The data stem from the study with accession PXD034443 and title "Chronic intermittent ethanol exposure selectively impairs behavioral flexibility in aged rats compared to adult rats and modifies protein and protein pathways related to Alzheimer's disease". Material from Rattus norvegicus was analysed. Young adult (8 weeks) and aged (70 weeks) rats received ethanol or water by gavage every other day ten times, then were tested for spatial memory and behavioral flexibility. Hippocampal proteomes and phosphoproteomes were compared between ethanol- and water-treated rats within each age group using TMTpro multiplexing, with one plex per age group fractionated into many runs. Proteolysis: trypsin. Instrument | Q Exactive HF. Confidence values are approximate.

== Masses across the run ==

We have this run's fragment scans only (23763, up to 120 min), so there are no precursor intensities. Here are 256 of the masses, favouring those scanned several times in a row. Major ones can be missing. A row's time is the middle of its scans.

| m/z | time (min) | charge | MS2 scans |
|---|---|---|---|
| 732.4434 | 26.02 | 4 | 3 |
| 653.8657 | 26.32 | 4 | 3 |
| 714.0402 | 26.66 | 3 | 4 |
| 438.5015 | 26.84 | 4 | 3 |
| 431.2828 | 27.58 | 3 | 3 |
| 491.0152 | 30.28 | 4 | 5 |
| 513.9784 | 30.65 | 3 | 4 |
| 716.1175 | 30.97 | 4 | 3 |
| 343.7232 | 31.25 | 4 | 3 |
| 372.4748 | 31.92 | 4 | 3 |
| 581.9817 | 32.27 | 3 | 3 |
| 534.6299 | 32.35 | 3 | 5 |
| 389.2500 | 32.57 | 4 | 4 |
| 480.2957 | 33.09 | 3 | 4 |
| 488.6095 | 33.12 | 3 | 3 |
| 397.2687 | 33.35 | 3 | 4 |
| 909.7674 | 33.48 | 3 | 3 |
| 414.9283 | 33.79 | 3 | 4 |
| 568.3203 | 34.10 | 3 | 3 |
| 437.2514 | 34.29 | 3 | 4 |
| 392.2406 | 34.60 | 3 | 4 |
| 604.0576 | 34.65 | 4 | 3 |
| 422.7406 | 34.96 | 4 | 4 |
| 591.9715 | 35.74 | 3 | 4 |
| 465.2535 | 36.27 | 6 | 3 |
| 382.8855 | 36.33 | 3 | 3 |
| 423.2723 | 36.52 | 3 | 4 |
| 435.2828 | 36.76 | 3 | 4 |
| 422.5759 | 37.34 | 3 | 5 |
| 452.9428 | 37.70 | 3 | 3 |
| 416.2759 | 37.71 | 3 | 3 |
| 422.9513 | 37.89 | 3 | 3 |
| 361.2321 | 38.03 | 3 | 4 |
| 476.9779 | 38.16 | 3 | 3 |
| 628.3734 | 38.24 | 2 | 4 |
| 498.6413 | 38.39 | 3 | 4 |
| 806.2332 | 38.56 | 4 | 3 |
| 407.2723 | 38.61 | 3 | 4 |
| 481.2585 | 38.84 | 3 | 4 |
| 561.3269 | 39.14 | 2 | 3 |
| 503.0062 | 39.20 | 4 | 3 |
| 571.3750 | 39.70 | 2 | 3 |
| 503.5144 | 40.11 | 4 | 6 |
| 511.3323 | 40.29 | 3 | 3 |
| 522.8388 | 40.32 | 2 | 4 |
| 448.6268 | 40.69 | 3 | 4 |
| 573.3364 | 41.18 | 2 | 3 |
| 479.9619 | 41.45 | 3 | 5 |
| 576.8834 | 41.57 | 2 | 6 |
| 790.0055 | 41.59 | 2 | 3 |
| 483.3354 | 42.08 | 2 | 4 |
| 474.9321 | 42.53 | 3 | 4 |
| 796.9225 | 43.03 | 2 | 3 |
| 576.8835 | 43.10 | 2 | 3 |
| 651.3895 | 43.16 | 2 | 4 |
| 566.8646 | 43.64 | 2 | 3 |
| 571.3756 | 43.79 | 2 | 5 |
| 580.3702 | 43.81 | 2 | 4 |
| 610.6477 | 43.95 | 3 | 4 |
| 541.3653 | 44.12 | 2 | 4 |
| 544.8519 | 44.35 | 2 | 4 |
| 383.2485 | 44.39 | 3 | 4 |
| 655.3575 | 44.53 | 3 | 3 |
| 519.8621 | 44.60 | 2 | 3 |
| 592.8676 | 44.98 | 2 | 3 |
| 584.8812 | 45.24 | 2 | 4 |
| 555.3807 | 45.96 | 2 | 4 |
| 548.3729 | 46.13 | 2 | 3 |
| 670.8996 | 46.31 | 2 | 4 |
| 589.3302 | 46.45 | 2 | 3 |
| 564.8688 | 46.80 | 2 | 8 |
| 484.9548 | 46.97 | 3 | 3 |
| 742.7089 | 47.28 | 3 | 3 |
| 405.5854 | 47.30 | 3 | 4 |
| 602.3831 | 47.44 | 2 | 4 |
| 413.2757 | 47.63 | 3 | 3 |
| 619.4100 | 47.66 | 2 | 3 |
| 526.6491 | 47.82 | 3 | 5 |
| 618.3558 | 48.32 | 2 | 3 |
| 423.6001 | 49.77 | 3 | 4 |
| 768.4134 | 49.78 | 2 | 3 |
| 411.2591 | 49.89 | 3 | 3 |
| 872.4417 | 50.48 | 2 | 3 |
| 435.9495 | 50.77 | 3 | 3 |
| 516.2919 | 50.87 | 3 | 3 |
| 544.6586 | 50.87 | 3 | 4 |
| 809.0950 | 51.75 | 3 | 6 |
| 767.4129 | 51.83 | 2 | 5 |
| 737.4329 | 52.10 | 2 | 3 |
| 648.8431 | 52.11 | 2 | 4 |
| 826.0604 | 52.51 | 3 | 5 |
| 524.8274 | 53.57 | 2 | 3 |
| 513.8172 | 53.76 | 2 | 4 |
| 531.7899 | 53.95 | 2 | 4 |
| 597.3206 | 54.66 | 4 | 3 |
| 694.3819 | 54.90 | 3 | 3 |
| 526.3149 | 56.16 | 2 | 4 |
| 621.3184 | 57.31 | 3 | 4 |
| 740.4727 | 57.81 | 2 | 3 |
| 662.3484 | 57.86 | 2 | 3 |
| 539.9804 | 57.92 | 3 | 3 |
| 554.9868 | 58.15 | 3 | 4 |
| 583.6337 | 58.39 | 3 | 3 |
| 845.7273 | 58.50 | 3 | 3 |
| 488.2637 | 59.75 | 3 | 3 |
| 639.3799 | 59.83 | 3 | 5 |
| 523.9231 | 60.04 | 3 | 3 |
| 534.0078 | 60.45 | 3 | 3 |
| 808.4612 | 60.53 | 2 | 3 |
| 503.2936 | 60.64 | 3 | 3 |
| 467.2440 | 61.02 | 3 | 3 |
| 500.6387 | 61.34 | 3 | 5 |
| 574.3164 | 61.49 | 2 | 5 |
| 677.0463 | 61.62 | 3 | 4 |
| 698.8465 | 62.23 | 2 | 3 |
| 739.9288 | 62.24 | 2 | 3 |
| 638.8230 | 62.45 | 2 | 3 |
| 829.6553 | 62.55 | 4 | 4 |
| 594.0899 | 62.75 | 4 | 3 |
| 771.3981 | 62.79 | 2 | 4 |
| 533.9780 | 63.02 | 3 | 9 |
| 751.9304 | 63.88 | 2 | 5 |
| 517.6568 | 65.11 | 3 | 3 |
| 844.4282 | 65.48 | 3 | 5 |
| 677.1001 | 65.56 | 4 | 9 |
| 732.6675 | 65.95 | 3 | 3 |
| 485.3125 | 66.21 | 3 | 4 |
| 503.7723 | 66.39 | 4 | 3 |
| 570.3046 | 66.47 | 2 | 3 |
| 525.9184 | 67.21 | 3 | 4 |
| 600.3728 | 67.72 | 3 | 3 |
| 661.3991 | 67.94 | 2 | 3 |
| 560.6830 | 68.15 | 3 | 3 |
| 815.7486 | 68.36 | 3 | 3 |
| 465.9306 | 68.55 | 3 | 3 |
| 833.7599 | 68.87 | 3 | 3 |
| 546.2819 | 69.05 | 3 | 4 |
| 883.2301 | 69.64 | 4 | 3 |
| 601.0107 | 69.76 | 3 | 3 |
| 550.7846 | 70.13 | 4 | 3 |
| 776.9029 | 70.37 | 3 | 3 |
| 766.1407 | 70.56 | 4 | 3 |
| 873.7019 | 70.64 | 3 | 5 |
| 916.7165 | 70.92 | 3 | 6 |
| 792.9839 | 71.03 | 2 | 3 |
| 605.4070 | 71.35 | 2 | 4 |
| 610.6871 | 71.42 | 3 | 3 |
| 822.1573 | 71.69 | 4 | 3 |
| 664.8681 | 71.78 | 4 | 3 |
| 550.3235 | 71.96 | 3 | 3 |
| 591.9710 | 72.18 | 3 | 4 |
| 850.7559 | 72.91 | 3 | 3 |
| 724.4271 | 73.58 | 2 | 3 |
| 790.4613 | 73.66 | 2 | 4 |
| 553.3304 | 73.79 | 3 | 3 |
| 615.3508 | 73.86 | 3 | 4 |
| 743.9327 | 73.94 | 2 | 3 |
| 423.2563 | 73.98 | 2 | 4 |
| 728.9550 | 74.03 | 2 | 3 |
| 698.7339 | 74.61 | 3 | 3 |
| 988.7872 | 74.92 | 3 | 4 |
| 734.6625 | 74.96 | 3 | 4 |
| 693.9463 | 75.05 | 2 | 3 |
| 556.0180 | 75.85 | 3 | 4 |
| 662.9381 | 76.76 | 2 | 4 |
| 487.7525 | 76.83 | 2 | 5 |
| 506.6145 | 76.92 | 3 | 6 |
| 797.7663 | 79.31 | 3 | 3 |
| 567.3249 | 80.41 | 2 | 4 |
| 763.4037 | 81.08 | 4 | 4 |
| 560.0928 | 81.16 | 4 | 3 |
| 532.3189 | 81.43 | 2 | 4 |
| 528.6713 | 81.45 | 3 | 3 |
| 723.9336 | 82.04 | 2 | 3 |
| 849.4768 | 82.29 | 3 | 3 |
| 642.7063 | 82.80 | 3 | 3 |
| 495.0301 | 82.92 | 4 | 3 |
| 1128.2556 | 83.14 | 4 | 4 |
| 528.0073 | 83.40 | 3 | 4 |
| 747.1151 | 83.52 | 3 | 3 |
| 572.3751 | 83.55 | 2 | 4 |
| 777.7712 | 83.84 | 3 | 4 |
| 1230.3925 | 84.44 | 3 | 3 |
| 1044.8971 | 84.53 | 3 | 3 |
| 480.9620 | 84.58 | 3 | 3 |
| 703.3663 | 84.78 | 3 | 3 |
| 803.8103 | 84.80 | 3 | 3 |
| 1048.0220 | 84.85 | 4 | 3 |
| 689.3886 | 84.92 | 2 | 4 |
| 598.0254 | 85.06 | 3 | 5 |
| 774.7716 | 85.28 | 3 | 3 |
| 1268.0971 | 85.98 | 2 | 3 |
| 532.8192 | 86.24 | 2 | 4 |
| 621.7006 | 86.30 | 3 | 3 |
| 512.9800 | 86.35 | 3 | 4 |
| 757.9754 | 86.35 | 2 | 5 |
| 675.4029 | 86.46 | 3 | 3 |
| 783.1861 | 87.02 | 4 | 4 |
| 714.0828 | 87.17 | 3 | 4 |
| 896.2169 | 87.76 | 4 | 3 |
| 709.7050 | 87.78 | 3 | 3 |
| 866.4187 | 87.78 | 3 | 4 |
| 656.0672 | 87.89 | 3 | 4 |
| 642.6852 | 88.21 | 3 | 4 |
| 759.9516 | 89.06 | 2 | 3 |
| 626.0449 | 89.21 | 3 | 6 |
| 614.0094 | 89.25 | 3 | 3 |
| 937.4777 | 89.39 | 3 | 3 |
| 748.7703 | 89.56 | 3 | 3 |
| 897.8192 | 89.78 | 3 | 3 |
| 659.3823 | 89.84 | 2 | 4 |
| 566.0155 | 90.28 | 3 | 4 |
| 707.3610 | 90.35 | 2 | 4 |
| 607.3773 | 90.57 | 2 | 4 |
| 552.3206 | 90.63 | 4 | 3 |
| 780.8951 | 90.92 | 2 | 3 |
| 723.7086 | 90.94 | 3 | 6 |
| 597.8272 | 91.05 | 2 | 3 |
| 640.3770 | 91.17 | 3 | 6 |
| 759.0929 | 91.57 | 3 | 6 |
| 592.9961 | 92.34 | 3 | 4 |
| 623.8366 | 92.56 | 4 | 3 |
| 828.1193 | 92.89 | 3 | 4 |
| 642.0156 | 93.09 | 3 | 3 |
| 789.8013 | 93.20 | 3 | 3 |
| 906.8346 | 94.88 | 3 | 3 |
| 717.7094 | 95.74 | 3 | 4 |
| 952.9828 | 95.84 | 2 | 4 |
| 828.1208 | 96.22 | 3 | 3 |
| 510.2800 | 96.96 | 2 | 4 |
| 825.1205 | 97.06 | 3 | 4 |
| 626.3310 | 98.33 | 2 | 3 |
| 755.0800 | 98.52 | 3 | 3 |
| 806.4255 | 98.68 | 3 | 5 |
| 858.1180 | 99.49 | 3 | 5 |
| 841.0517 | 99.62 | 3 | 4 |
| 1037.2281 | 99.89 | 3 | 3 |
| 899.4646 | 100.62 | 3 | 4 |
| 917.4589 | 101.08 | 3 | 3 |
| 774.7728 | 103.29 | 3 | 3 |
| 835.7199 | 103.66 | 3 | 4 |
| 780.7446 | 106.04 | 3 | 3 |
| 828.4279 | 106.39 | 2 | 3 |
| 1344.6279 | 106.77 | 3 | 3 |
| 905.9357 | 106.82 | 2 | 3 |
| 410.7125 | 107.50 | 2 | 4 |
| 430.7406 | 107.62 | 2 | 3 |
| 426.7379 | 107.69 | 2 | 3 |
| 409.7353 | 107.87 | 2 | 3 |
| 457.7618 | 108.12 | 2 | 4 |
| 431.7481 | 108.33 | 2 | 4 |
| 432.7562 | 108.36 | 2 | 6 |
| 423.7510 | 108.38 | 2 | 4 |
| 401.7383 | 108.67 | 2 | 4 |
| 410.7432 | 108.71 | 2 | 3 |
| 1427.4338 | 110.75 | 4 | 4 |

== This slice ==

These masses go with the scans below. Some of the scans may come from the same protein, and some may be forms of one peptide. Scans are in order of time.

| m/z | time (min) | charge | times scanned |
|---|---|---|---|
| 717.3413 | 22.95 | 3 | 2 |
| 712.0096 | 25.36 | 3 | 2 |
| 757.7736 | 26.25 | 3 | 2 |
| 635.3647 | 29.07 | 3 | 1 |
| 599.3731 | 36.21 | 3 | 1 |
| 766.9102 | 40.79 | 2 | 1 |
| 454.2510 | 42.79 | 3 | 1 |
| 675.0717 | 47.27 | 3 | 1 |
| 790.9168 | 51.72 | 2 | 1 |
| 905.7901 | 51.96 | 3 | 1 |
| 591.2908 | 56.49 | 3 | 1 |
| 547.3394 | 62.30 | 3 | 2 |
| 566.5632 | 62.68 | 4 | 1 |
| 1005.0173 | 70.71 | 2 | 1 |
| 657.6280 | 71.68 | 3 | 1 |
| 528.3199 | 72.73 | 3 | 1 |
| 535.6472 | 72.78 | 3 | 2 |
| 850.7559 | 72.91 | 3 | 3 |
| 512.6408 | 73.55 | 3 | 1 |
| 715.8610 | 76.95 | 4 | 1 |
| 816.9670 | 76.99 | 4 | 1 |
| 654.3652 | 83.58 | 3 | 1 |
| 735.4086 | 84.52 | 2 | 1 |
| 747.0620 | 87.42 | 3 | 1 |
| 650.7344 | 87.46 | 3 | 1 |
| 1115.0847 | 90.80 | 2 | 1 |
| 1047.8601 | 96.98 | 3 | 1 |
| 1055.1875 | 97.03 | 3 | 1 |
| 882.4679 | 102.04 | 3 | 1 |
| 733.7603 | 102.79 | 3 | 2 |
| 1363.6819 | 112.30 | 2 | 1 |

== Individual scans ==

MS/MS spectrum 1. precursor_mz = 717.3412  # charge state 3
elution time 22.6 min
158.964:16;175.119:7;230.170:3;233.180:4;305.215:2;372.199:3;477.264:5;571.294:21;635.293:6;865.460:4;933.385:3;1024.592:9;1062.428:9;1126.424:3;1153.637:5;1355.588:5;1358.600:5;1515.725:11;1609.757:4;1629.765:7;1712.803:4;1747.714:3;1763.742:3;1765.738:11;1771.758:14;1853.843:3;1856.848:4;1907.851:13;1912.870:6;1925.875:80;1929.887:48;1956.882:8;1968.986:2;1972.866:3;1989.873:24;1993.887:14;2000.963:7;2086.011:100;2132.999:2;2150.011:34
Match: [+304.2071]-GDK[+304.2071]DEC[+57.0215]SDGGM[+15.9949]AQR (90%)
Source protein: Centrosomal protein 170B (Cep170b, D4A1G8)
Explained peaks:
175.119  y1
305.215  tag ion
477.264  b2
571.294  y6-CH4SO
635.293  y6
933.385  y9-CH4SO
1024.592  b4
1062.428  y10-CH4SO
1126.424  y10
1153.637  b5
1515.725  b8
1609.757  y12-CH4SO
1629.765  b10
1712.803  b11-CH4SO
1771.758  y13-NH3
2150.011  parent

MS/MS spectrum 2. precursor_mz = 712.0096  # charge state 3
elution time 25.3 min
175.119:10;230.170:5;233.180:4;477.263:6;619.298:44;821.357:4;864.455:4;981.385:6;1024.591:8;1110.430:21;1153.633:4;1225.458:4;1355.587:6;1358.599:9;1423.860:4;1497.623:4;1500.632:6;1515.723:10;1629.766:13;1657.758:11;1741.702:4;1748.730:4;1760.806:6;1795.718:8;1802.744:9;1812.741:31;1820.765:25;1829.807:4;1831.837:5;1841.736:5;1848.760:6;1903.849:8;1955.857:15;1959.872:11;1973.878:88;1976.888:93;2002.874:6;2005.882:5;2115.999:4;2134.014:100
Relative to scan 1, this peptide measures about 15.99 Da lighter. Recurring here: that scan's b2, b4, b5, b8, b10 and y1. Moved by the same mass: scan 1's y6 to 619.298, y10 to 1110.430.
Match: [+304.2071]-GDK[+304.2071]DEC[+57.0215]SDGGMAQR (99%)
Source protein: Centrosomal protein 170B (Cep170b, D4A1G8)
Explained peaks:
175.119  y1
477.263  b2
619.298  y6
821.357  y8
981.385  y9
1024.591  b4
1110.430  y10
1153.633  b5
1225.458  y11
1515.723  b8
1629.766  b10
1657.758  y12
1760.806  b11
1831.837  b12
2134.014  parent

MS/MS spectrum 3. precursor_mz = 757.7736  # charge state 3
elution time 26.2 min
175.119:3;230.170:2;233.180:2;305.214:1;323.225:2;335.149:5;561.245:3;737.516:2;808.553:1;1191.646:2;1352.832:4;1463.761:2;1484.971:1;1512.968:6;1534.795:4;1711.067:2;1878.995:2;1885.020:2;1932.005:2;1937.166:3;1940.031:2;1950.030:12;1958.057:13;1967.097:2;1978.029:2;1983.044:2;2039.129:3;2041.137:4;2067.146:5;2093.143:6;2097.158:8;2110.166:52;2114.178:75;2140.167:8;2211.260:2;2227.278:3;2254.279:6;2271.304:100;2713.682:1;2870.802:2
Match: [+304.2071]-K[+304.2071]AGSQK[+304.2071]PTPEC[+57.0215]R (90%)
Source protein: Neuronal tyrosine-phosphorylated phosphoinositide-3-kinase adaptor 1 (Nyap1, D3ZDP7)
Explained peaks:
175.119  y1
305.214  tag ion
335.149  y2
561.245  y4
737.516  b1
808.553  b2
1191.646  y7
1463.761  y10
1484.971  a6
1512.968  b6
1534.795  y11
1711.067  b8
1937.166  b10
2271.304  parent

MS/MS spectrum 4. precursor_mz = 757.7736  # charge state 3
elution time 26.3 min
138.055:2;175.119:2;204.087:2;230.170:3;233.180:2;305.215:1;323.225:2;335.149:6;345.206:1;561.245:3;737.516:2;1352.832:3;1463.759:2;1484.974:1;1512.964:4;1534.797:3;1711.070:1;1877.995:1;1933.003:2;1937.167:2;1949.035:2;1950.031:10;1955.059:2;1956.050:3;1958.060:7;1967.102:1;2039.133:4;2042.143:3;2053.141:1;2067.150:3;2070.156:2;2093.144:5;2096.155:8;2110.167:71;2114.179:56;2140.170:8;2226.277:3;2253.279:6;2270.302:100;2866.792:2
Same precursor as scan 3 and at about the same time. Recurring here: scan 3's b6, b8, b10, y1, y2, y4, y10 and y11.
Match: [+304.2071]-K[+304.2071]AGSQK[+304.2071]PTPEC[+57.0215]R (90%)
Source protein: Neuronal tyrosine-phosphorylated phosphoinositide-3-kinase adaptor 1 (Nyap1, D3ZDP7)
Explained peaks:
175.119  y1
305.215  tag ion
335.149  y2
561.245  y4
737.516  b1
1463.759  y10
1484.974  a6
1512.964  b6
1534.797  y11
1711.070  b8
1937.167  b10

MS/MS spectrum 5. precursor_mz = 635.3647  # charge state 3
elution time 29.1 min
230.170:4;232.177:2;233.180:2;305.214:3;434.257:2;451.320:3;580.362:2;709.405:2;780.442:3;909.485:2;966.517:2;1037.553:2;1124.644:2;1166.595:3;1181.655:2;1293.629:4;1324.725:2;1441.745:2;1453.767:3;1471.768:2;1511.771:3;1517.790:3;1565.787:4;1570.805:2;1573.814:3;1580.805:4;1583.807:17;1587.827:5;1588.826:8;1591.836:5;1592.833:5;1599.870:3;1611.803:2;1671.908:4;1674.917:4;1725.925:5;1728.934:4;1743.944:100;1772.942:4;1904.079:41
Match: [+304.2071]-EEK[+304.2071]EAEEK[+304.2071] (90%)
Source protein: Complexin-2 (Cplx2, P84087)
Explained peaks:
305.214  tag ion
434.257  b1
451.320  y1
580.362  y2
709.405  y3
780.442  y4
909.485  y5
1124.644  b4
1324.725  b6
1453.767  b7
1904.079  parent

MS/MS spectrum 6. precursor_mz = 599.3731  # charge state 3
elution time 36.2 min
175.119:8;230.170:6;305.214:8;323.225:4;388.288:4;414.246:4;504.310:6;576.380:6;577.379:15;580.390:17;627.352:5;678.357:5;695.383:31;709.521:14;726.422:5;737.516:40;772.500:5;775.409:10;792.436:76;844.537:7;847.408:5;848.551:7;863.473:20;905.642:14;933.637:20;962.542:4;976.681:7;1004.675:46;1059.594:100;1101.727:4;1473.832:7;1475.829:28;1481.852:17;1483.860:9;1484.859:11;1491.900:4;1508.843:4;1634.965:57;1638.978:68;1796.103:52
Match: [+304.2071]-K[+304.2071]PVAPPPSPAAR (99%)
Source protein: Centrosomal protein 170B (Cep170b, D4A1G8)
Explained peaks:
175.119  y1
305.214  tag ion
414.246  y4
678.357  y7-NH3
695.383  y7
709.521  a1
737.516  b1
775.409  y8-NH3
792.436  y8
863.473  y9
905.642  a3
933.637  b3
962.542  y10
976.681  a4
1004.675  b4
1059.594  y11
1101.727  b5
1796.103  parent

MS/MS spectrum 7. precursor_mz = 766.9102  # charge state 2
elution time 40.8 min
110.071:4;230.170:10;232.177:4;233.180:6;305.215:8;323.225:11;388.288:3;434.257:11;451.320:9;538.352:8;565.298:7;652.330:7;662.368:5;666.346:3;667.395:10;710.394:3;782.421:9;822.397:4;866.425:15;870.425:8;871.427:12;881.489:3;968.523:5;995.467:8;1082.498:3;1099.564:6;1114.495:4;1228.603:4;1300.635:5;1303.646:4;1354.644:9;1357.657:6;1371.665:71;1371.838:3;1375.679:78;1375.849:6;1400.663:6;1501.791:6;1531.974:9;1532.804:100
Match: [+304.2071]-EMSVDESK[+304.2071] (99%)
Source protein: Leiomodin-1 (Lmod1, A0A0G2K0D3)
Explained peaks:
305.215  tag ion
434.257  b1
451.320  y1
538.352  y2
565.298  b2
652.330  b3
667.395  y3
782.421  y4
866.425  b5
881.489  y5
968.523  y6
995.467  b6
1082.498  b7
1099.564  y7
1532.804  parent

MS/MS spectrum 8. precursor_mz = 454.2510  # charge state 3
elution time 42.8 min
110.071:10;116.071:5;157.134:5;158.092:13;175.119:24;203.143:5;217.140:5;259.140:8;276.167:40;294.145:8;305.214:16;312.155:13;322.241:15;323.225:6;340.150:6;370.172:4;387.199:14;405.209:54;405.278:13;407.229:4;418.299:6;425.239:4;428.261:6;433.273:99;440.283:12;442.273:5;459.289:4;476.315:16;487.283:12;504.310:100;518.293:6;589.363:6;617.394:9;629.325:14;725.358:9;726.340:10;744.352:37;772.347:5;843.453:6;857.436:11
Match: [+304.2071]-QALN[-17.0265]EIETR (75%); else anything else (25%)
Source protein: Syntaxin-1B (Stx1b, P61265), if the peptide is right
Explained peaks:
158.092  y1-NH3
175.119  y1
259.140  y2-NH3
276.167  y2
305.214  tag ion
340.150  int(LN[-17.0265]E)
387.199  y3-H2O
405.209  y3
405.278  a1
433.273  b1
476.315  a2
487.283  b2-NH3
504.310  b2
518.293  y4
617.394  b3
629.325  y5-H2O
726.340  y6-H2O
744.352  y6
843.453  b5
857.436  y7

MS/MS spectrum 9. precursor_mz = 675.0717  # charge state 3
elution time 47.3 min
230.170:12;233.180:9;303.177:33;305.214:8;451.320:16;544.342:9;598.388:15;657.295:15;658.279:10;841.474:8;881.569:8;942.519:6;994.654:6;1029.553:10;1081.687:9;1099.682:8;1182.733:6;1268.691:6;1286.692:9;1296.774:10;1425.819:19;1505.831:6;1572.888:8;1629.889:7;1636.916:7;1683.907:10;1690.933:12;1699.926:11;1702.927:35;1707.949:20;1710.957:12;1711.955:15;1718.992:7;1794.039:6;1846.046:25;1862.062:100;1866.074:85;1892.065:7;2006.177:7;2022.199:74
Match: [+304.2071]-K[+304.2071]GSLSTNEFK[+304.2071] (99%)
Source protein: S100 calcium binding protein A13 (S100a13, A0ABK0L907)
Explained peaks:
305.214  tag ion
451.320  y1
598.388  y2
841.474  y4
881.569  b3
942.519  y5
994.654  b4
1029.553  y6
1081.687  b5
1182.733  b6
1268.691  y9-H2O
1286.692  y9
1296.774  b7
1425.819  b8
1572.888  b9

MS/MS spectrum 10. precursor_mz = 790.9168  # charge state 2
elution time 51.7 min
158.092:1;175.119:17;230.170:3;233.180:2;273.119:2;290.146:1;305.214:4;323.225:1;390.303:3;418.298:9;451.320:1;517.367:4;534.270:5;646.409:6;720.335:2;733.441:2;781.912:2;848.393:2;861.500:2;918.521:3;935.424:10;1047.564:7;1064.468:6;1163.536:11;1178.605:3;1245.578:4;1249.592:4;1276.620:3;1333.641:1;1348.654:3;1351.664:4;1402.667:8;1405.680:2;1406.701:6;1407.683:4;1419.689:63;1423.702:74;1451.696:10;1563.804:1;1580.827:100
Match: [+304.2071]-LVESQGEMIDR (99%)
Source protein: Syntaxin-1B (Stx1b, P61265) (or a close relative)
Explained peaks:
158.092  y1-NH3
175.119  y1
273.119  y2-NH3
290.146  y2
305.214  tag ion
390.303  a1
418.298  b1
517.367  b2
534.270  y4
646.409  b3
720.335  y6
733.441  b4
781.912  parent-H2O++
848.393  y7
861.500  b5
918.521  b6
935.424  y8
1047.564  b7
1064.468  y9
1163.536  y10
1178.605  b8
1580.827  parent

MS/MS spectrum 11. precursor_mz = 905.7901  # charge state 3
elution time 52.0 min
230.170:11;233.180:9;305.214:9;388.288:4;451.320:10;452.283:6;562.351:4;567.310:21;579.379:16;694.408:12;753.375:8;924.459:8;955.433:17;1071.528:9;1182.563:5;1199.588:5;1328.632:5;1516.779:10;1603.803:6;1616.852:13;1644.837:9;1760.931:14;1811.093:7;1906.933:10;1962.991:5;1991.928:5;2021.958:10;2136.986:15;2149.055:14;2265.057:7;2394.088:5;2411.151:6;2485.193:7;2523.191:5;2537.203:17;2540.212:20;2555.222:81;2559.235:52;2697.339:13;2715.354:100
Match: [+304.2071]-FDGESDK[+304.2071]EQFDDDQK[+304.2071] (99%)
Source protein: Calmodulin-regulated spectrin-associated protein 2 (Camsap2, D4AEC2)
Explained peaks:
305.214  tag ion
451.320  y1
452.283  b1
562.351  y2-NH3
567.310  b2
579.379  y2
694.408  y3
753.375  b4
924.459  y5
955.433  b6
1071.528  y6
1182.563  y7-NH3
1199.588  y7
1328.632  y8
1516.779  b8
1616.852  a9
1644.837  b9
1760.931  y9
1906.933  b11
1962.991  y11
2021.958  b12
2136.986  b13
2149.055  y13
2265.057  b14
2715.354  parent

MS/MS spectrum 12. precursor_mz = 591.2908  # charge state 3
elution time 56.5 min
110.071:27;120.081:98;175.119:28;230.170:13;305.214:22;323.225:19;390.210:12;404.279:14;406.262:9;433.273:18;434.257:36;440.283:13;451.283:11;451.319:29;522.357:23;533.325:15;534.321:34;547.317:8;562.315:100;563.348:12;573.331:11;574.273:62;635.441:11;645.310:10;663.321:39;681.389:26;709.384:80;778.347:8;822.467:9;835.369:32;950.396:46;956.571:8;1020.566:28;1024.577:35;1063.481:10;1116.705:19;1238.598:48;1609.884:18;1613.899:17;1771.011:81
Match: [+304.2071]-EQFLDGDAW[+15.9949]TNR (75%); else anything else (25%)
Source protein: Calreticulin (Calr, P18418), if the peptide is right
Explained peaks:
120.081  Imm-F
175.119  y1
305.214  tag ion
390.210  y3
406.262  a1
434.257  b1
534.321  a2
562.315  b2
574.273  y4-H2O
645.310  y5-H2O
663.321  y5
681.389  a3
709.384  b3
778.347  y6
822.467  b4
835.369  y7
950.396  y8
1063.481  y9

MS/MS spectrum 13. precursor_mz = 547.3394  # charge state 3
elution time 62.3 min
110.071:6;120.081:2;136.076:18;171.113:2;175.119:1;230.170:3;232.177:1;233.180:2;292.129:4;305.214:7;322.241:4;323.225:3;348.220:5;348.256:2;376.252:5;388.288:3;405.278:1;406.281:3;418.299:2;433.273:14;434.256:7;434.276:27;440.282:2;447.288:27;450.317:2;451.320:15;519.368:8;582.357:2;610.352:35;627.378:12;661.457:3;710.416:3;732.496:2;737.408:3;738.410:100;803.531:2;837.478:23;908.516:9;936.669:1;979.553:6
Match: [+304.2071]-AAYQVAALPK[+304.2071] (99%)
Source protein: 2-iminobutanoate/2-iminopropanoate deaminase (Rida, P52759)
Explained peaks:
136.076  Imm-Y
171.113  int(VA)
292.129  int(YQ)
305.214  tag ion
348.256  a1
376.252  b1
447.288  b2
451.320  y1
582.357  a3
610.352  b3
661.457  y3
710.416  a4
732.496  y4
738.410  b4
803.531  y5
837.478  b5
908.516  b6
979.553  b7

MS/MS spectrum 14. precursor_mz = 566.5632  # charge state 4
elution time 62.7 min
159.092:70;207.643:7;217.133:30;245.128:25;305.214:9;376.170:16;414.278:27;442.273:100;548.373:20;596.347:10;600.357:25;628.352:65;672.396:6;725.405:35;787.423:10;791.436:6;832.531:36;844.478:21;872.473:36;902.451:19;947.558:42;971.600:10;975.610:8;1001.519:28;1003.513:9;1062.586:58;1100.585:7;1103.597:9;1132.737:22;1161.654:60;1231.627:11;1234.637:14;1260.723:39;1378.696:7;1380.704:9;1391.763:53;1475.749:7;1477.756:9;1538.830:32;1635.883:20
Match: no confident match

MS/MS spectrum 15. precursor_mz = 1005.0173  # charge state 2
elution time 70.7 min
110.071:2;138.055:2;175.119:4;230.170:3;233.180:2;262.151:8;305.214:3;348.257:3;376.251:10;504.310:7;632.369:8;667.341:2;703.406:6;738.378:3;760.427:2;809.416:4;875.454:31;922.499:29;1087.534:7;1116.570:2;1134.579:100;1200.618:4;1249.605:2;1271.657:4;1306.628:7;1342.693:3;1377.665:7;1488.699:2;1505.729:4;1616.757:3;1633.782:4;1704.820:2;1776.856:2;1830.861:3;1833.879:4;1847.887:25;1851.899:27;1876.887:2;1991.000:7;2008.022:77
Match: [+304.2071]-AQQAGDPDLAAYLESR (99%)
Source protein: Diacylglycerol kinase iota (Dgki, F1MAB7)
Explained peaks:
175.119  y1
262.151  y2
305.214  tag ion
348.257  a1
376.251  b1
504.310  b2
632.369  b3
667.341  y5
703.406  b4
738.378  y6
760.427  b5
809.416  y7
875.454  b6
922.499  y8
1087.534  b8
1116.570  y10-H2O
1134.579  y10
1200.618  b9
1249.605  y11
1271.657  b10
1306.628  y12
1342.693  b11
1377.665  y13
1488.699  y14-NH3
1616.757  y15-NH3
1633.782  y15

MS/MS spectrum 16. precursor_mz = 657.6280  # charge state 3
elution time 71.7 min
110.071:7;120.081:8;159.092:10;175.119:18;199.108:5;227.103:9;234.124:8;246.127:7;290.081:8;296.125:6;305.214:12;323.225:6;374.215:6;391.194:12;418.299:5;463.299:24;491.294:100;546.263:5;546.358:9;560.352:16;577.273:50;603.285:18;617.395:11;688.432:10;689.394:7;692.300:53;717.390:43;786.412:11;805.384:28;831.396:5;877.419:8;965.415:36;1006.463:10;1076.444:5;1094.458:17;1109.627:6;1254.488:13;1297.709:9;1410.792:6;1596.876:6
Match: [+304.2071]-WPEC[+57.0215]EC[+57.0215]IDWSER (99%)
Source protein: Transmembrane protein 50B, isoform CRA_b (Tmem50b, A6JLG5)
Explained peaks:
159.092  Imm-W
175.119  y1
199.108  int(PE-CO)
227.103  int(PE)
290.081  int(EC[+57.0215])
305.214  tag ion
391.194  y3
463.299  a1
491.294  b1
560.352  a2
577.273  y4
689.394  a3
692.300  y5
717.390  b3
805.384  y6
877.419  b4
965.415  y7
1006.463  b5
1076.444  y8-H2O
1094.458  y8
1254.488  y9

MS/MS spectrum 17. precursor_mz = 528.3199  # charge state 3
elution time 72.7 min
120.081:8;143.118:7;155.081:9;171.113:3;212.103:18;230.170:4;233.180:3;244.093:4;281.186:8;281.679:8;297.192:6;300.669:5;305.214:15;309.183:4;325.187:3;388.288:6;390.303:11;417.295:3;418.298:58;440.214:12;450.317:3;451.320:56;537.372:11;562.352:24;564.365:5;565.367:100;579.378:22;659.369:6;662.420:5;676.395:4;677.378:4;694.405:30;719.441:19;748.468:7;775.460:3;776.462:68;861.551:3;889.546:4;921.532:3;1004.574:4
Match: [+304.2071]-LFPGGLDQK[+304.2071] (99%)
Source protein: Calreticulin (Calr, P18418)
Explained peaks:
120.081  Imm-F
143.118  int(GL-CO)
155.081  int(PG)
171.113  int(GL)
212.103  int(PGG)
244.093  int(DQ)
281.679  y2-NH3++
305.214  tag ion
325.187  int(PGGL)
390.303  a1
418.298  b1
440.214  int(PGGLD)
451.320  y1
537.372  a2
562.352  y2-NH3
565.367  b2
579.378  y2
662.420  b3
676.395  y3-H2O
677.378  y3-NH3
694.405  y3
719.441  b4
748.468  a5
776.462  b5
861.551  a6
889.546  b6
921.532  y6
1004.574  b7

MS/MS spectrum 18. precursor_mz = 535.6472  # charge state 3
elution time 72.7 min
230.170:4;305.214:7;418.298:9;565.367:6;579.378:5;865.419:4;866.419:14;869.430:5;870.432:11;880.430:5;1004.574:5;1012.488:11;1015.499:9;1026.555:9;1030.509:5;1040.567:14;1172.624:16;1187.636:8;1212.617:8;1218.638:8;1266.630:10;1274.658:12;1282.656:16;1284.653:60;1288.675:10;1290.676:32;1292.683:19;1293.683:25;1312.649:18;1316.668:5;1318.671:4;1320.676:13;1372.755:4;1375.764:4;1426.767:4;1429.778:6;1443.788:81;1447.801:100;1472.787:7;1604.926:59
Match: [+304.2071]-LFPGGLDQK[+304.2071] plus a sodium ion in place of a proton (+21.982 Da), site not determined (25%); else anything else (75%)
Source protein: Calreticulin (Calr, P18418), if the peptide is right
Explained peaks:
305.214  tag ion
418.298  b1
565.367  b2
579.378  y2
1026.555  b7
1040.567  y7
1187.636  y8
1604.926  parent

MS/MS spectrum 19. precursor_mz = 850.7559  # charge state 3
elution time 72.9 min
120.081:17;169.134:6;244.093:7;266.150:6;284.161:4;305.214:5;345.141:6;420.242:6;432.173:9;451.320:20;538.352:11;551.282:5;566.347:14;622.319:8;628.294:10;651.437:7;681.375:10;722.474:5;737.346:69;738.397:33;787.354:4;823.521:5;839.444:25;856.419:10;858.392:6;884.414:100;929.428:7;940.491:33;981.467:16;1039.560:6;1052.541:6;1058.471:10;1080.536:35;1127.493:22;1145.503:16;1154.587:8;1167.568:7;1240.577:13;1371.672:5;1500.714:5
Match: [+304.2071]-DMADFPVSTQDVTTGDDK[+304.2071] (99%)
Source protein: RALBP1 associated Eps domain containing 2 (Reps2, A0A8I6G7F0)
Explained peaks:
120.081  Imm-F
244.093  int(QD)
266.150  int(PVS-H2O)
284.161  int(PVS)
305.214  tag ion
345.141  int(TQD)
420.242  b1
432.173  int(STQD)
451.320  y1
551.282  b2
566.347  y2
622.319  b3
628.294  int(PVSTQD)
681.375  y3
737.346  b4
738.397  y4
839.444  y5
856.419  a5
884.414  b5
940.491  y6
981.467  b6
1039.560  y7
1052.541  a7
1080.536  b7
1154.587  y8
1167.568  b8

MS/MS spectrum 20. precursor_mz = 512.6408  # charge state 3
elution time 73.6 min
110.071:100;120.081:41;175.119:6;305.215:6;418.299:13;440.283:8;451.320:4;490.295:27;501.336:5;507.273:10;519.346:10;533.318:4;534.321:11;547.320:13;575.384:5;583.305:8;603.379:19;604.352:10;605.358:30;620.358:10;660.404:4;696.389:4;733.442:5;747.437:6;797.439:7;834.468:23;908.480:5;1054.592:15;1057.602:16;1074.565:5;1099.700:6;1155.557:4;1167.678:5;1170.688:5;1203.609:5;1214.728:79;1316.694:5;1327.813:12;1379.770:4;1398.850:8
Match: [+304.2071]-GQIVSSITASLR (99%)
Source protein: Tubulin alpha-1A chain (Tuba1a, P68370) (or a close relative)
Explained peaks:
175.119  y1
305.215  tag ion
490.295  b2
547.320  y5
575.384  a3
603.379  b3
660.404  y6
747.437  y7
834.468  y8

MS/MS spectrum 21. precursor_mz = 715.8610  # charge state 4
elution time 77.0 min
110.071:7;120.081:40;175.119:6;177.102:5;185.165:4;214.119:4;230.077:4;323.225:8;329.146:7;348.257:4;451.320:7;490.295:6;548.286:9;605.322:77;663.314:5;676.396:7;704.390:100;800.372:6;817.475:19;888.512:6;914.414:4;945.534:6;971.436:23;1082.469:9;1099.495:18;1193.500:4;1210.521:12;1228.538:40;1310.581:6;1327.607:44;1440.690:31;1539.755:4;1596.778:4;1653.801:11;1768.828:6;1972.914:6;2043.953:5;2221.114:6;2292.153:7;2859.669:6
Match: [+304.2071]-NADVIAGFDGGVIVEQGNHDELMR (99%)
Source protein: P-type phospholipid transporter (Abcb1a, A0A9K3Y745)
Explained peaks:
110.071  Imm-H
120.081  Imm-F
175.119  y1
214.119  int(GGV)
230.077  int(DGG)
329.146  int(DGGV)
490.295  b2
548.286  y4
605.322  b3
663.314  y5
676.396  a4
704.390  b4
800.372  y6
817.475  b5
888.512  b6
914.414  y7
945.534  b7
971.436  y8
1082.469  y9-NH3
1099.495  y9
1210.521  y10-H2O
1228.538  y10
1310.581  y11-NH3
1327.607  y11
1440.690  y12
1539.755  y13
1596.778  y14
1653.801  y15
1768.828  y16
1972.914  y18
2043.953  y19

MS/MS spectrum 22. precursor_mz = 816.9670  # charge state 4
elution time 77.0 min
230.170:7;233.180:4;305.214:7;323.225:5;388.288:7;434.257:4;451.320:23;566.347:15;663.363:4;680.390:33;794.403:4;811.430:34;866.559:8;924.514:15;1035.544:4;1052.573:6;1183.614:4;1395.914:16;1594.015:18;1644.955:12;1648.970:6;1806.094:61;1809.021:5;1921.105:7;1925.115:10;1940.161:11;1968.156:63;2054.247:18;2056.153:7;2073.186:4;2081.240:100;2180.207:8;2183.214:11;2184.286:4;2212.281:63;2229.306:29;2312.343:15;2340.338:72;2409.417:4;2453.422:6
Match: [+304.2071]-EK[+304.2071]PK[+304.2071]PTPDYLMQLMNDK[+304.2071] (99%)
Source protein: KH domain-containing RNA-binding protein QKI (Qki, F1LMH5)
Explained peaks:
305.214  tag ion
434.257  b1
451.320  y1
566.347  y2
663.363  y3-NH3
680.390  y3
794.403  y4-NH3
811.430  y4
866.559  b2
924.514  y5
1035.544  y6-NH3
1052.573  y6
1183.614  y7
1395.914  b4
1594.015  b6
1806.094  b8

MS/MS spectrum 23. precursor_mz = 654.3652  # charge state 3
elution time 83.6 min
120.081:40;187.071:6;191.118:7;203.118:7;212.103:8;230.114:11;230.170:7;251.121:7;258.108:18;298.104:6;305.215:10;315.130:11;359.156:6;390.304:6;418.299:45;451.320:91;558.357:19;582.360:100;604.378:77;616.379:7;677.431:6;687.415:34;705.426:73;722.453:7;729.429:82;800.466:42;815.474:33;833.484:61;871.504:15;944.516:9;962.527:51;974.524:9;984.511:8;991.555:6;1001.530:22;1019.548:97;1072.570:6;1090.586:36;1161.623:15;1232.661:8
Match: [+304.2071]-LWTQEGAAAFMK[+304.2071] (99%)
Source protein: Mitochondrial glutamate carrier 2 (Slc25a18, Q505J6)
Explained peaks:
120.081  Imm-F
187.071  int(EG)
212.103  int(TQ-H2O)
230.114  int(TQ)
258.108  int(QE)
305.215  tag ion
315.130  int(QEG)
359.156  int(TQE)
390.304  a1
418.299  b1
451.320  y1
582.360  y2
604.378  b2
677.431  a3
687.415  b3-H2O
705.426  b3
729.429  y3
800.466  y4
815.474  b4-H2O
833.484  b4
871.504  y5
944.516  b5-H2O
962.527  b5
991.555  a6
1001.530  b6-H2O
1019.548  b6
1072.570  b7-H2O
1090.586  b7
1161.623  b8
1232.661  b9

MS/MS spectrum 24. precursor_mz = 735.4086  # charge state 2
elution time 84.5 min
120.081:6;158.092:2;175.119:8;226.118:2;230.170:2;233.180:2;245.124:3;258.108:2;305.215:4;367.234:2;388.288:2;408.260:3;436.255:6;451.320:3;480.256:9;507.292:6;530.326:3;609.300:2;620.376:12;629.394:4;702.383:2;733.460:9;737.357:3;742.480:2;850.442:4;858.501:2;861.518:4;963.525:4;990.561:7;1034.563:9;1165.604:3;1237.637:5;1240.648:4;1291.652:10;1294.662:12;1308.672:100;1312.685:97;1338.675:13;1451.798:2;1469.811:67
Match: [+304.2071]-MALLQEFASR (99%)
Source protein: Centrosomal protein 170B (Cep170b, D4A1G8)
Explained peaks:
120.081  Imm-F
158.092  y1-NH3
175.119  y1
245.124  y2-NH3
305.215  tag ion
408.260  a1
436.255  b1
480.256  y4
507.292  b2
609.300  y5
620.376  b3
733.460  b4
737.357  y6
850.442  y7
861.518  b5
963.525  y8
990.561  b6
1034.563  y9
1469.811  parent

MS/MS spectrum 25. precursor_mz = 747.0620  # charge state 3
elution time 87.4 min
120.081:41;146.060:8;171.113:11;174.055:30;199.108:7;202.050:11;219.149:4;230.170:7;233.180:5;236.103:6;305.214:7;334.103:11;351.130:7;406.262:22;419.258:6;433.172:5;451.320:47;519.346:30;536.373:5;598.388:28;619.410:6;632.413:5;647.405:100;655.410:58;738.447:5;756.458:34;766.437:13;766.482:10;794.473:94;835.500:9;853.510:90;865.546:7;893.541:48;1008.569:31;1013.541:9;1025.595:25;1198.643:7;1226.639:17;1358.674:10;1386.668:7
Match: [+304.2071]-TIQFVDW[+31.9898]C[+57.0215]PTGFK[+304.2071] (90%)
Source protein: Tubulin alpha-1A chain (Tuba1a, P68370) (or a close relative)
Explained peaks:
120.081  Imm-F
171.113  int(PT-CO)
199.108  int(PT)
305.214  tag ion
334.103  int(DW[+31.9898])
406.262  b1
433.172  int(VDW[+31.9898])
451.320  y1
519.346  b2
598.388  y2
619.410  a3
647.405  b3
655.410  y3
738.447  y4-H2O
756.458  y4
766.482  a4
794.473  b4
835.500  y5-H2O
853.510  y5
865.546  a5
893.541  b5
1008.569  b6
1013.541  y6
1198.643  a7
1226.639  b7
1358.674  a8
1386.668  b8

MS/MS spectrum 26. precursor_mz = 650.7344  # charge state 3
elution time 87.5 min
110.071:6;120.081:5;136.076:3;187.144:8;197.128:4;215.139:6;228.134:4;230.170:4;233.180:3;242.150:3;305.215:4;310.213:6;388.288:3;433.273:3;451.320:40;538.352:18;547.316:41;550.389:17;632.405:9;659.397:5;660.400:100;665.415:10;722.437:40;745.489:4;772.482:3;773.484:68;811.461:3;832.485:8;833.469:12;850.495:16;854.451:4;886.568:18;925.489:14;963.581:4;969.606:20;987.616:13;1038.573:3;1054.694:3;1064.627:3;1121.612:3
Match: [+304.2071]-GANLLLTLQGDVK[+304.2071] (99%)
Source protein: Mitogen-activated protein kinase kinase kinase kinase (Map4k2, A6HZG5)
Explained peaks:
187.144  int(LT-CO)
197.128  int(LT-H2O)
215.139  int(LT)
228.134  int(NL)
242.150  int(LQ)
305.215  tag ion
433.273  b2
451.320  y1
547.316  b3
550.389  y2
632.405  a4
660.400  b4
665.415  y3
722.437  y4
745.489  a5
773.484  b5
832.485  y5-H2O
833.469  y5-NH3
850.495  y5
886.568  b6
963.581  y6
969.606  b7-H2O
987.616  b7
1064.627  y7

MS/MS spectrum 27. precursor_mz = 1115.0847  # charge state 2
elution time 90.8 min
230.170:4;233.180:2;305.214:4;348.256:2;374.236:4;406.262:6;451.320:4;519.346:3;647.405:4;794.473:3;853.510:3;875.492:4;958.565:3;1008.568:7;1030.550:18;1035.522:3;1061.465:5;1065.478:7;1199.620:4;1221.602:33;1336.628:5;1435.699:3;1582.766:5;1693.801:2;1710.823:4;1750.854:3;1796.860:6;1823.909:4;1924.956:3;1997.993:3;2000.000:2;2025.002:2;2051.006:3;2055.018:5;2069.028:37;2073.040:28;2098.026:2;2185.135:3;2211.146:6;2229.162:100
Against scan 25, the neutral mass is about 10.01 Da lighter. Recurring here: scan 25's b1, b2, b3, b4, y1 and y5.
Match: [+304.2071]-TIQFVDWC[+57.0215]PTGFK[+304.2071] with a sodium ion in place of a proton (+21.982 Da); the site is not settled (90%)
Source protein: Tubulin alpha-1A chain (Tuba1a, P68370) (or a close relative)
Explained peaks:
305.214  tag ion
406.262  b1
451.320  y1
519.346  b2
647.405  b3
794.473  b4
853.510  y5
1030.550  b6
1199.620  y7
1336.628  y8
1435.699  y9
1582.766  y10
1693.801  y11-NH3
1710.823  y11
1823.909  y12
2229.162  parent

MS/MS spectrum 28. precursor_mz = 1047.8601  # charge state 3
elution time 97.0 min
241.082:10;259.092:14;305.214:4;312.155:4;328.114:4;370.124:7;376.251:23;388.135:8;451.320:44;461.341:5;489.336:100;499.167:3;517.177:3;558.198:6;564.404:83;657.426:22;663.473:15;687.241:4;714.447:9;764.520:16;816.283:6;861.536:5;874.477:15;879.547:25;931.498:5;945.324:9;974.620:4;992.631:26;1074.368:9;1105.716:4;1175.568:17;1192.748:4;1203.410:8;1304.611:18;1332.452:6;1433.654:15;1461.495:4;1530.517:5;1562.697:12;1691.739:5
Match: [+304.2071]-AIPAGC[+57.0215]GDEEEEEEESILDTVLK[+304.2071] (99%)
Source protein: Complexin-2 (Cplx2, P84087)
Explained peaks:
241.082  int(EE-H2O)
259.092  int(EE)
305.214  tag ion
370.124  int(EEE-H2O)
376.251  b1
388.135  int(EEE)
451.320  y1
461.341  a2
489.336  b2
517.177  int(EEEE)
558.198  int(PAGC[+57.0215]GD)
564.404  y2
657.426  b4
663.473  y3
714.447  b5
764.520  y4
861.536  y5-H2O
874.477  b6
879.547  y5
931.498  b7
974.620  y6-H2O
992.631  y6
1105.716  y7
1175.568  b9
1192.748  y8
1304.611  b10
1433.654  b11
1562.697  b12
1691.739  b13

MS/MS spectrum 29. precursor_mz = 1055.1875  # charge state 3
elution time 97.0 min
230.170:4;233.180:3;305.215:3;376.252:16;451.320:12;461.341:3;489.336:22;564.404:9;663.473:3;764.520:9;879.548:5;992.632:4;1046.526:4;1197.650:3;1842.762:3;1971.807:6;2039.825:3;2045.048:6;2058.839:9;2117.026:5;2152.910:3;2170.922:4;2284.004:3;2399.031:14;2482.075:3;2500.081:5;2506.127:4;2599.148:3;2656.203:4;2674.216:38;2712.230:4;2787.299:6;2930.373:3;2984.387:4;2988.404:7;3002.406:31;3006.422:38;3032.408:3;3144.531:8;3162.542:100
Against scan 28, the neutral mass is about 21.98 Da heavier. The peaks in common include scan 28's b1, b2, y1, y2, y3, y4, y5 and y6.
Match: [+304.2071]-AIPAGC[+57.0215]GDEEEEEEESILDTVLK[+304.2071] plus a sodium ion in place of a proton (+21.982 Da), site not determined (90%)
Source protein: Complexin-2 (Cplx2, P84087)
Explained peaks:
305.215  tag ion
376.252  b1
451.320  y1
461.341  a2
489.336  b2
564.404  y2
663.473  y3
764.520  y4
879.548  y5
992.632  y6
1046.526  b8
1842.762  b14
1971.807  b15
2058.839  b16

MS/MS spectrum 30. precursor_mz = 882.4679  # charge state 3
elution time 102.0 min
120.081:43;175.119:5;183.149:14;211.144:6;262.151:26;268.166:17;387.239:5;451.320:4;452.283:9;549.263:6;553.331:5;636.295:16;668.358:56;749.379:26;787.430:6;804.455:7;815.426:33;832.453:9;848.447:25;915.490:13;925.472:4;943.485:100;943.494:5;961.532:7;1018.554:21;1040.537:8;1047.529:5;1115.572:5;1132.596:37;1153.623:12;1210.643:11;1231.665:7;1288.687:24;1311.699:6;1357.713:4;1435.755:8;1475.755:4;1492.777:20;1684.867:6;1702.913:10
Match: [+304.2071]-FTDFQPLGFGVNGLVLSATDSR (99%)
Source protein: Mitogen-activated protein kinase 4 (Mapk4, G3V9J9)
Explained peaks:
120.081  Imm-F
175.119  y1
183.149  int(PL-CO)
211.144  int(PL)
262.151  y2
268.166  int(PLG)
452.283  b1
549.263  y5
553.331  b2
636.295  y6
668.358  b3
749.379  y7
787.430  a4
815.426  b4
848.447  y8
915.490  a5
925.472  b5-H2O
943.485  b5
961.532  y9
1018.554  y10
1040.537  b6
1115.572  y11-NH3
1132.596  y11
1153.623  b7
1210.643  b8
1231.665  y12
1288.687  y13
1357.713  b9
1435.755  y14
1475.755  y15-NH3
1492.777  y15
1684.867  b13
1702.913  y17

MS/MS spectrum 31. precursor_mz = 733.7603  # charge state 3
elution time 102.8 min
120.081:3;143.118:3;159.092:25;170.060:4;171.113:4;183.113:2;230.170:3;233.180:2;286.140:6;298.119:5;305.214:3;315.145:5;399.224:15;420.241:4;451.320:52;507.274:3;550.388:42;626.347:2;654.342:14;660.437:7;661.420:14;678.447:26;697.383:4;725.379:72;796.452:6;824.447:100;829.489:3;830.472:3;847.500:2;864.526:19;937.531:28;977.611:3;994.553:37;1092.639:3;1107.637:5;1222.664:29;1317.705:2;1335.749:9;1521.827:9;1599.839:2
Match: [+304.2071]-DSFAVLGLDLWQVK[+304.2071] (99%)
Source protein: Calreticulin (Calr, P18418)
Explained peaks:
120.081  Imm-F
143.118  int(AV-CO)
159.092  Imm-W
171.113  int(AV)
286.140  int(GLD)
305.214  tag ion
315.145  int(WQ)
399.224  int(LGLD)
420.241  b1
451.320  y1
507.274  b2
550.388  y2
626.347  a3
654.342  b3
660.437  y3-H2O
661.420  y3-NH3
678.447  y3
697.383  a4
725.379  b4
796.452  a5
824.447  b5
847.500  y4-NH3
864.526  y4
937.531  b6
977.611  y5
994.553  b7
1092.639  y6
1107.637  b8
1222.664  b9
1335.749  b10
1521.827  b11

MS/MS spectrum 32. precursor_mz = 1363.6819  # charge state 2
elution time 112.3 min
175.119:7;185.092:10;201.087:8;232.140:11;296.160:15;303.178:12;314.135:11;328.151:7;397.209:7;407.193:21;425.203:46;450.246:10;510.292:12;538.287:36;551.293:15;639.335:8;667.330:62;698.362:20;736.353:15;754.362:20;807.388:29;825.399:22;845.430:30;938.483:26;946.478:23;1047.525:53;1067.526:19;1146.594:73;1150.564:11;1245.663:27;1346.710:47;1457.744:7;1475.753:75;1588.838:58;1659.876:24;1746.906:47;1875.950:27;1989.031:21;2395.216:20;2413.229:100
Match: [+42.0106]-AAEPPTELESAIETVVTTFFTFAGR (99%)
Source protein: S100 calcium binding protein A13 (S100a13, A0ABK0L907)
Explained peaks:
175.119  y1
185.092  b2
201.087  int(AE)
232.140  y2
296.160  int(PPT)
303.178  y3
314.135  b3
328.151  int(PTE)
425.203  int(EPPT)
450.246  y4
538.287  int(PPTEL)
551.293  y5
667.330  int(PPTELE)
698.362  y6
845.430  y7
938.483  y17++
946.478  y8
1047.525  y9
1146.594  y10
1245.663  y11
1346.710  y12
1457.744  y13-H2O
1475.753  y13
1588.838  y14
1659.876  y15
1746.906  y16
1875.950  y17
1989.031  y18
2395.216  y22-H2O
2413.229  y22

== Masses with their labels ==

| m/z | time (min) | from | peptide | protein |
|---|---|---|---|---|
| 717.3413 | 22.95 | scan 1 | [+304.2071]-GDK[+304.2071]DEC[+57.0215]SDGGM[+15.9949]AQR | Cep170b |
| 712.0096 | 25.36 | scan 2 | [+304.2071]-GDK[+304.2071]DEC[+57.0215]SDGGMAQR | Cep170b |
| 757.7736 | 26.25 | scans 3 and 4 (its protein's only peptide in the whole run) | [+304.2071]-K[+304.2071]AGSQK[+304.2071]PTPEC[+57.0215]R | Nyap1 (rests on one peptide) |
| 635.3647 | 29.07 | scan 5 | [+304.2071]-EEK[+304.2071]EAEEK[+304.2071] | Cplx2 |
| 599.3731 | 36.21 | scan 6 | [+304.2071]-K[+304.2071]PVAPPPSPAAR | Cep170b |
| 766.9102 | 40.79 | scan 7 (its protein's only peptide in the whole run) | [+304.2071]-EMSVDESK[+304.2071] | Lmod1 (rests on one peptide) |
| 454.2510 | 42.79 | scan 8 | [+304.2071]-QALN[-17.0265]EIETR (uncertain) | Stx1b, if the peptide is right |
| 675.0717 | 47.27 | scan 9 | [+304.2071]-K[+304.2071]GSLSTNEFK[+304.2071] | S100a13 |
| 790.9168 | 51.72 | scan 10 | [+304.2071]-LVESQGEMIDR | Stx1b (or a close relative) |
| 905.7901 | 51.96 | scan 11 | [+304.2071]-FDGESDK[+304.2071]EQFDDDQK[+304.2071] | Camsap2 |
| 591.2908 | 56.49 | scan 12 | [+304.2071]-EQFLDGDAW[+15.9949]TNR (uncertain) | Calr, if the peptide is right |
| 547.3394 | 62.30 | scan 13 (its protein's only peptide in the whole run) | [+304.2071]-AAYQVAALPK[+304.2071] | Rida (rests on one peptide) |
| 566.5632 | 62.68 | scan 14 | unassigned | - |
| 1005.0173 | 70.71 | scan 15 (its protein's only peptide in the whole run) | [+304.2071]-AQQAGDPDLAAYLESR | Dgki (rests on one peptide) |
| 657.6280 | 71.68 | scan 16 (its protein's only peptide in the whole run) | [+304.2071]-WPEC[+57.0215]EC[+57.0215]IDWSER | Tmem50b (rests on one peptide) |
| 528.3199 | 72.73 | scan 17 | [+304.2071]-LFPGGLDQK[+304.2071] | Calr |
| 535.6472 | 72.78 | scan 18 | [+304.2071]-LFPGGLDQK[+304.2071] plus a sodium ion in place of a proton (+21.982 Da), site not determined (only a guess) | Calr, if the peptide is right |
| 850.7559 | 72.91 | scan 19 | [+304.2071]-DMADFPVSTQDVTTGDDK[+304.2071] | Reps2 |
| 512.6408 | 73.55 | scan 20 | [+304.2071]-GQIVSSITASLR | Tuba1a (or a close relative) |
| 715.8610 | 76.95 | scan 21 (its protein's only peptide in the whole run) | [+304.2071]-NADVIAGFDGGVIVEQGNHDELMR | Abcb1a (rests on one peptide) |
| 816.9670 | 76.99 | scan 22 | [+304.2071]-EK[+304.2071]PK[+304.2071]PTPDYLMQLMNDK[+304.2071] | Qki |
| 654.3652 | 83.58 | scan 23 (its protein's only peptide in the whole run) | [+304.2071]-LWTQEGAAAFMK[+304.2071] | Slc25a18 (rests on one peptide) |
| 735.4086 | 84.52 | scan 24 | [+304.2071]-MALLQEFASR | Cep170b |
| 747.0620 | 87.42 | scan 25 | [+304.2071]-TIQFVDW[+31.9898]C[+57.0215]PTGFK[+304.2071] | Tuba1a (or a close relative) |
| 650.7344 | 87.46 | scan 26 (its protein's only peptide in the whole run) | [+304.2071]-GANLLLTLQGDVK[+304.2071] | Map4k2 (rests on one peptide) |
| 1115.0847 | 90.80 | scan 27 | [+304.2071]-TIQFVDWC[+57.0215]PTGFK[+304.2071], carrying a sodium ion in place of a proton (+21.982 Da) at an undetermined site | Tuba1a (or a close relative) |
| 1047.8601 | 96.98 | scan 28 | [+304.2071]-AIPAGC[+57.0215]GDEEEEEEESILDTVLK[+304.2071] | Cplx2 |
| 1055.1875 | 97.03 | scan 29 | [+304.2071]-AIPAGC[+57.0215]GDEEEEEEESILDTVLK[+304.2071] plus a sodium ion in place of a proton (+21.982 Da), site not determined | Cplx2 |
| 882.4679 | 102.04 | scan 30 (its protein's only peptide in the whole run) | [+304.2071]-FTDFQPLGFGVNGLVLSATDSR | Mapk4 (rests on one peptide) |
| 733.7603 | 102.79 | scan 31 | [+304.2071]-DSFAVLGLDLWQVK[+304.2071] | Calr |
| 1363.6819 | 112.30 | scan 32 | [+42.0106]-AAEPPTELESAIETVVTTFFTFAGR | S100a13 |

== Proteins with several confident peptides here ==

- Scans 1, 2, 6 and 24: 3 peptides of Centrosomal protein 170B (Cep170b, D4A1G8). These scans cover residues 612-635 and 1068-1079 of its 1575 residues.
- Scans 5, 28 and 29: 2 peptides of Complexin-2 (Cplx2, P84087). These scans cover residues 76-83 and 100-122 of its 134 residues.
- Scans 9 and 32: 2 peptides of S100 calcium binding protein A13 (S100a13, A0ABK0L907). These scans cover residues 2-26 and 30-39 of its 98 residues.
- Scans 17 and 31: 2 peptides of Calreticulin (Calr, P18418). These scans cover residues 112-120 and 309-322 of its 416 residues. Scans 12 and 18 may belong here too.
- Scans 20, 25 and 27: 2 peptides of Tubulin alpha-1A chain (Tuba1a, P68370). These scans cover residues 232-243 and 340-352 of its 451 residues. Each could also come from a close relative.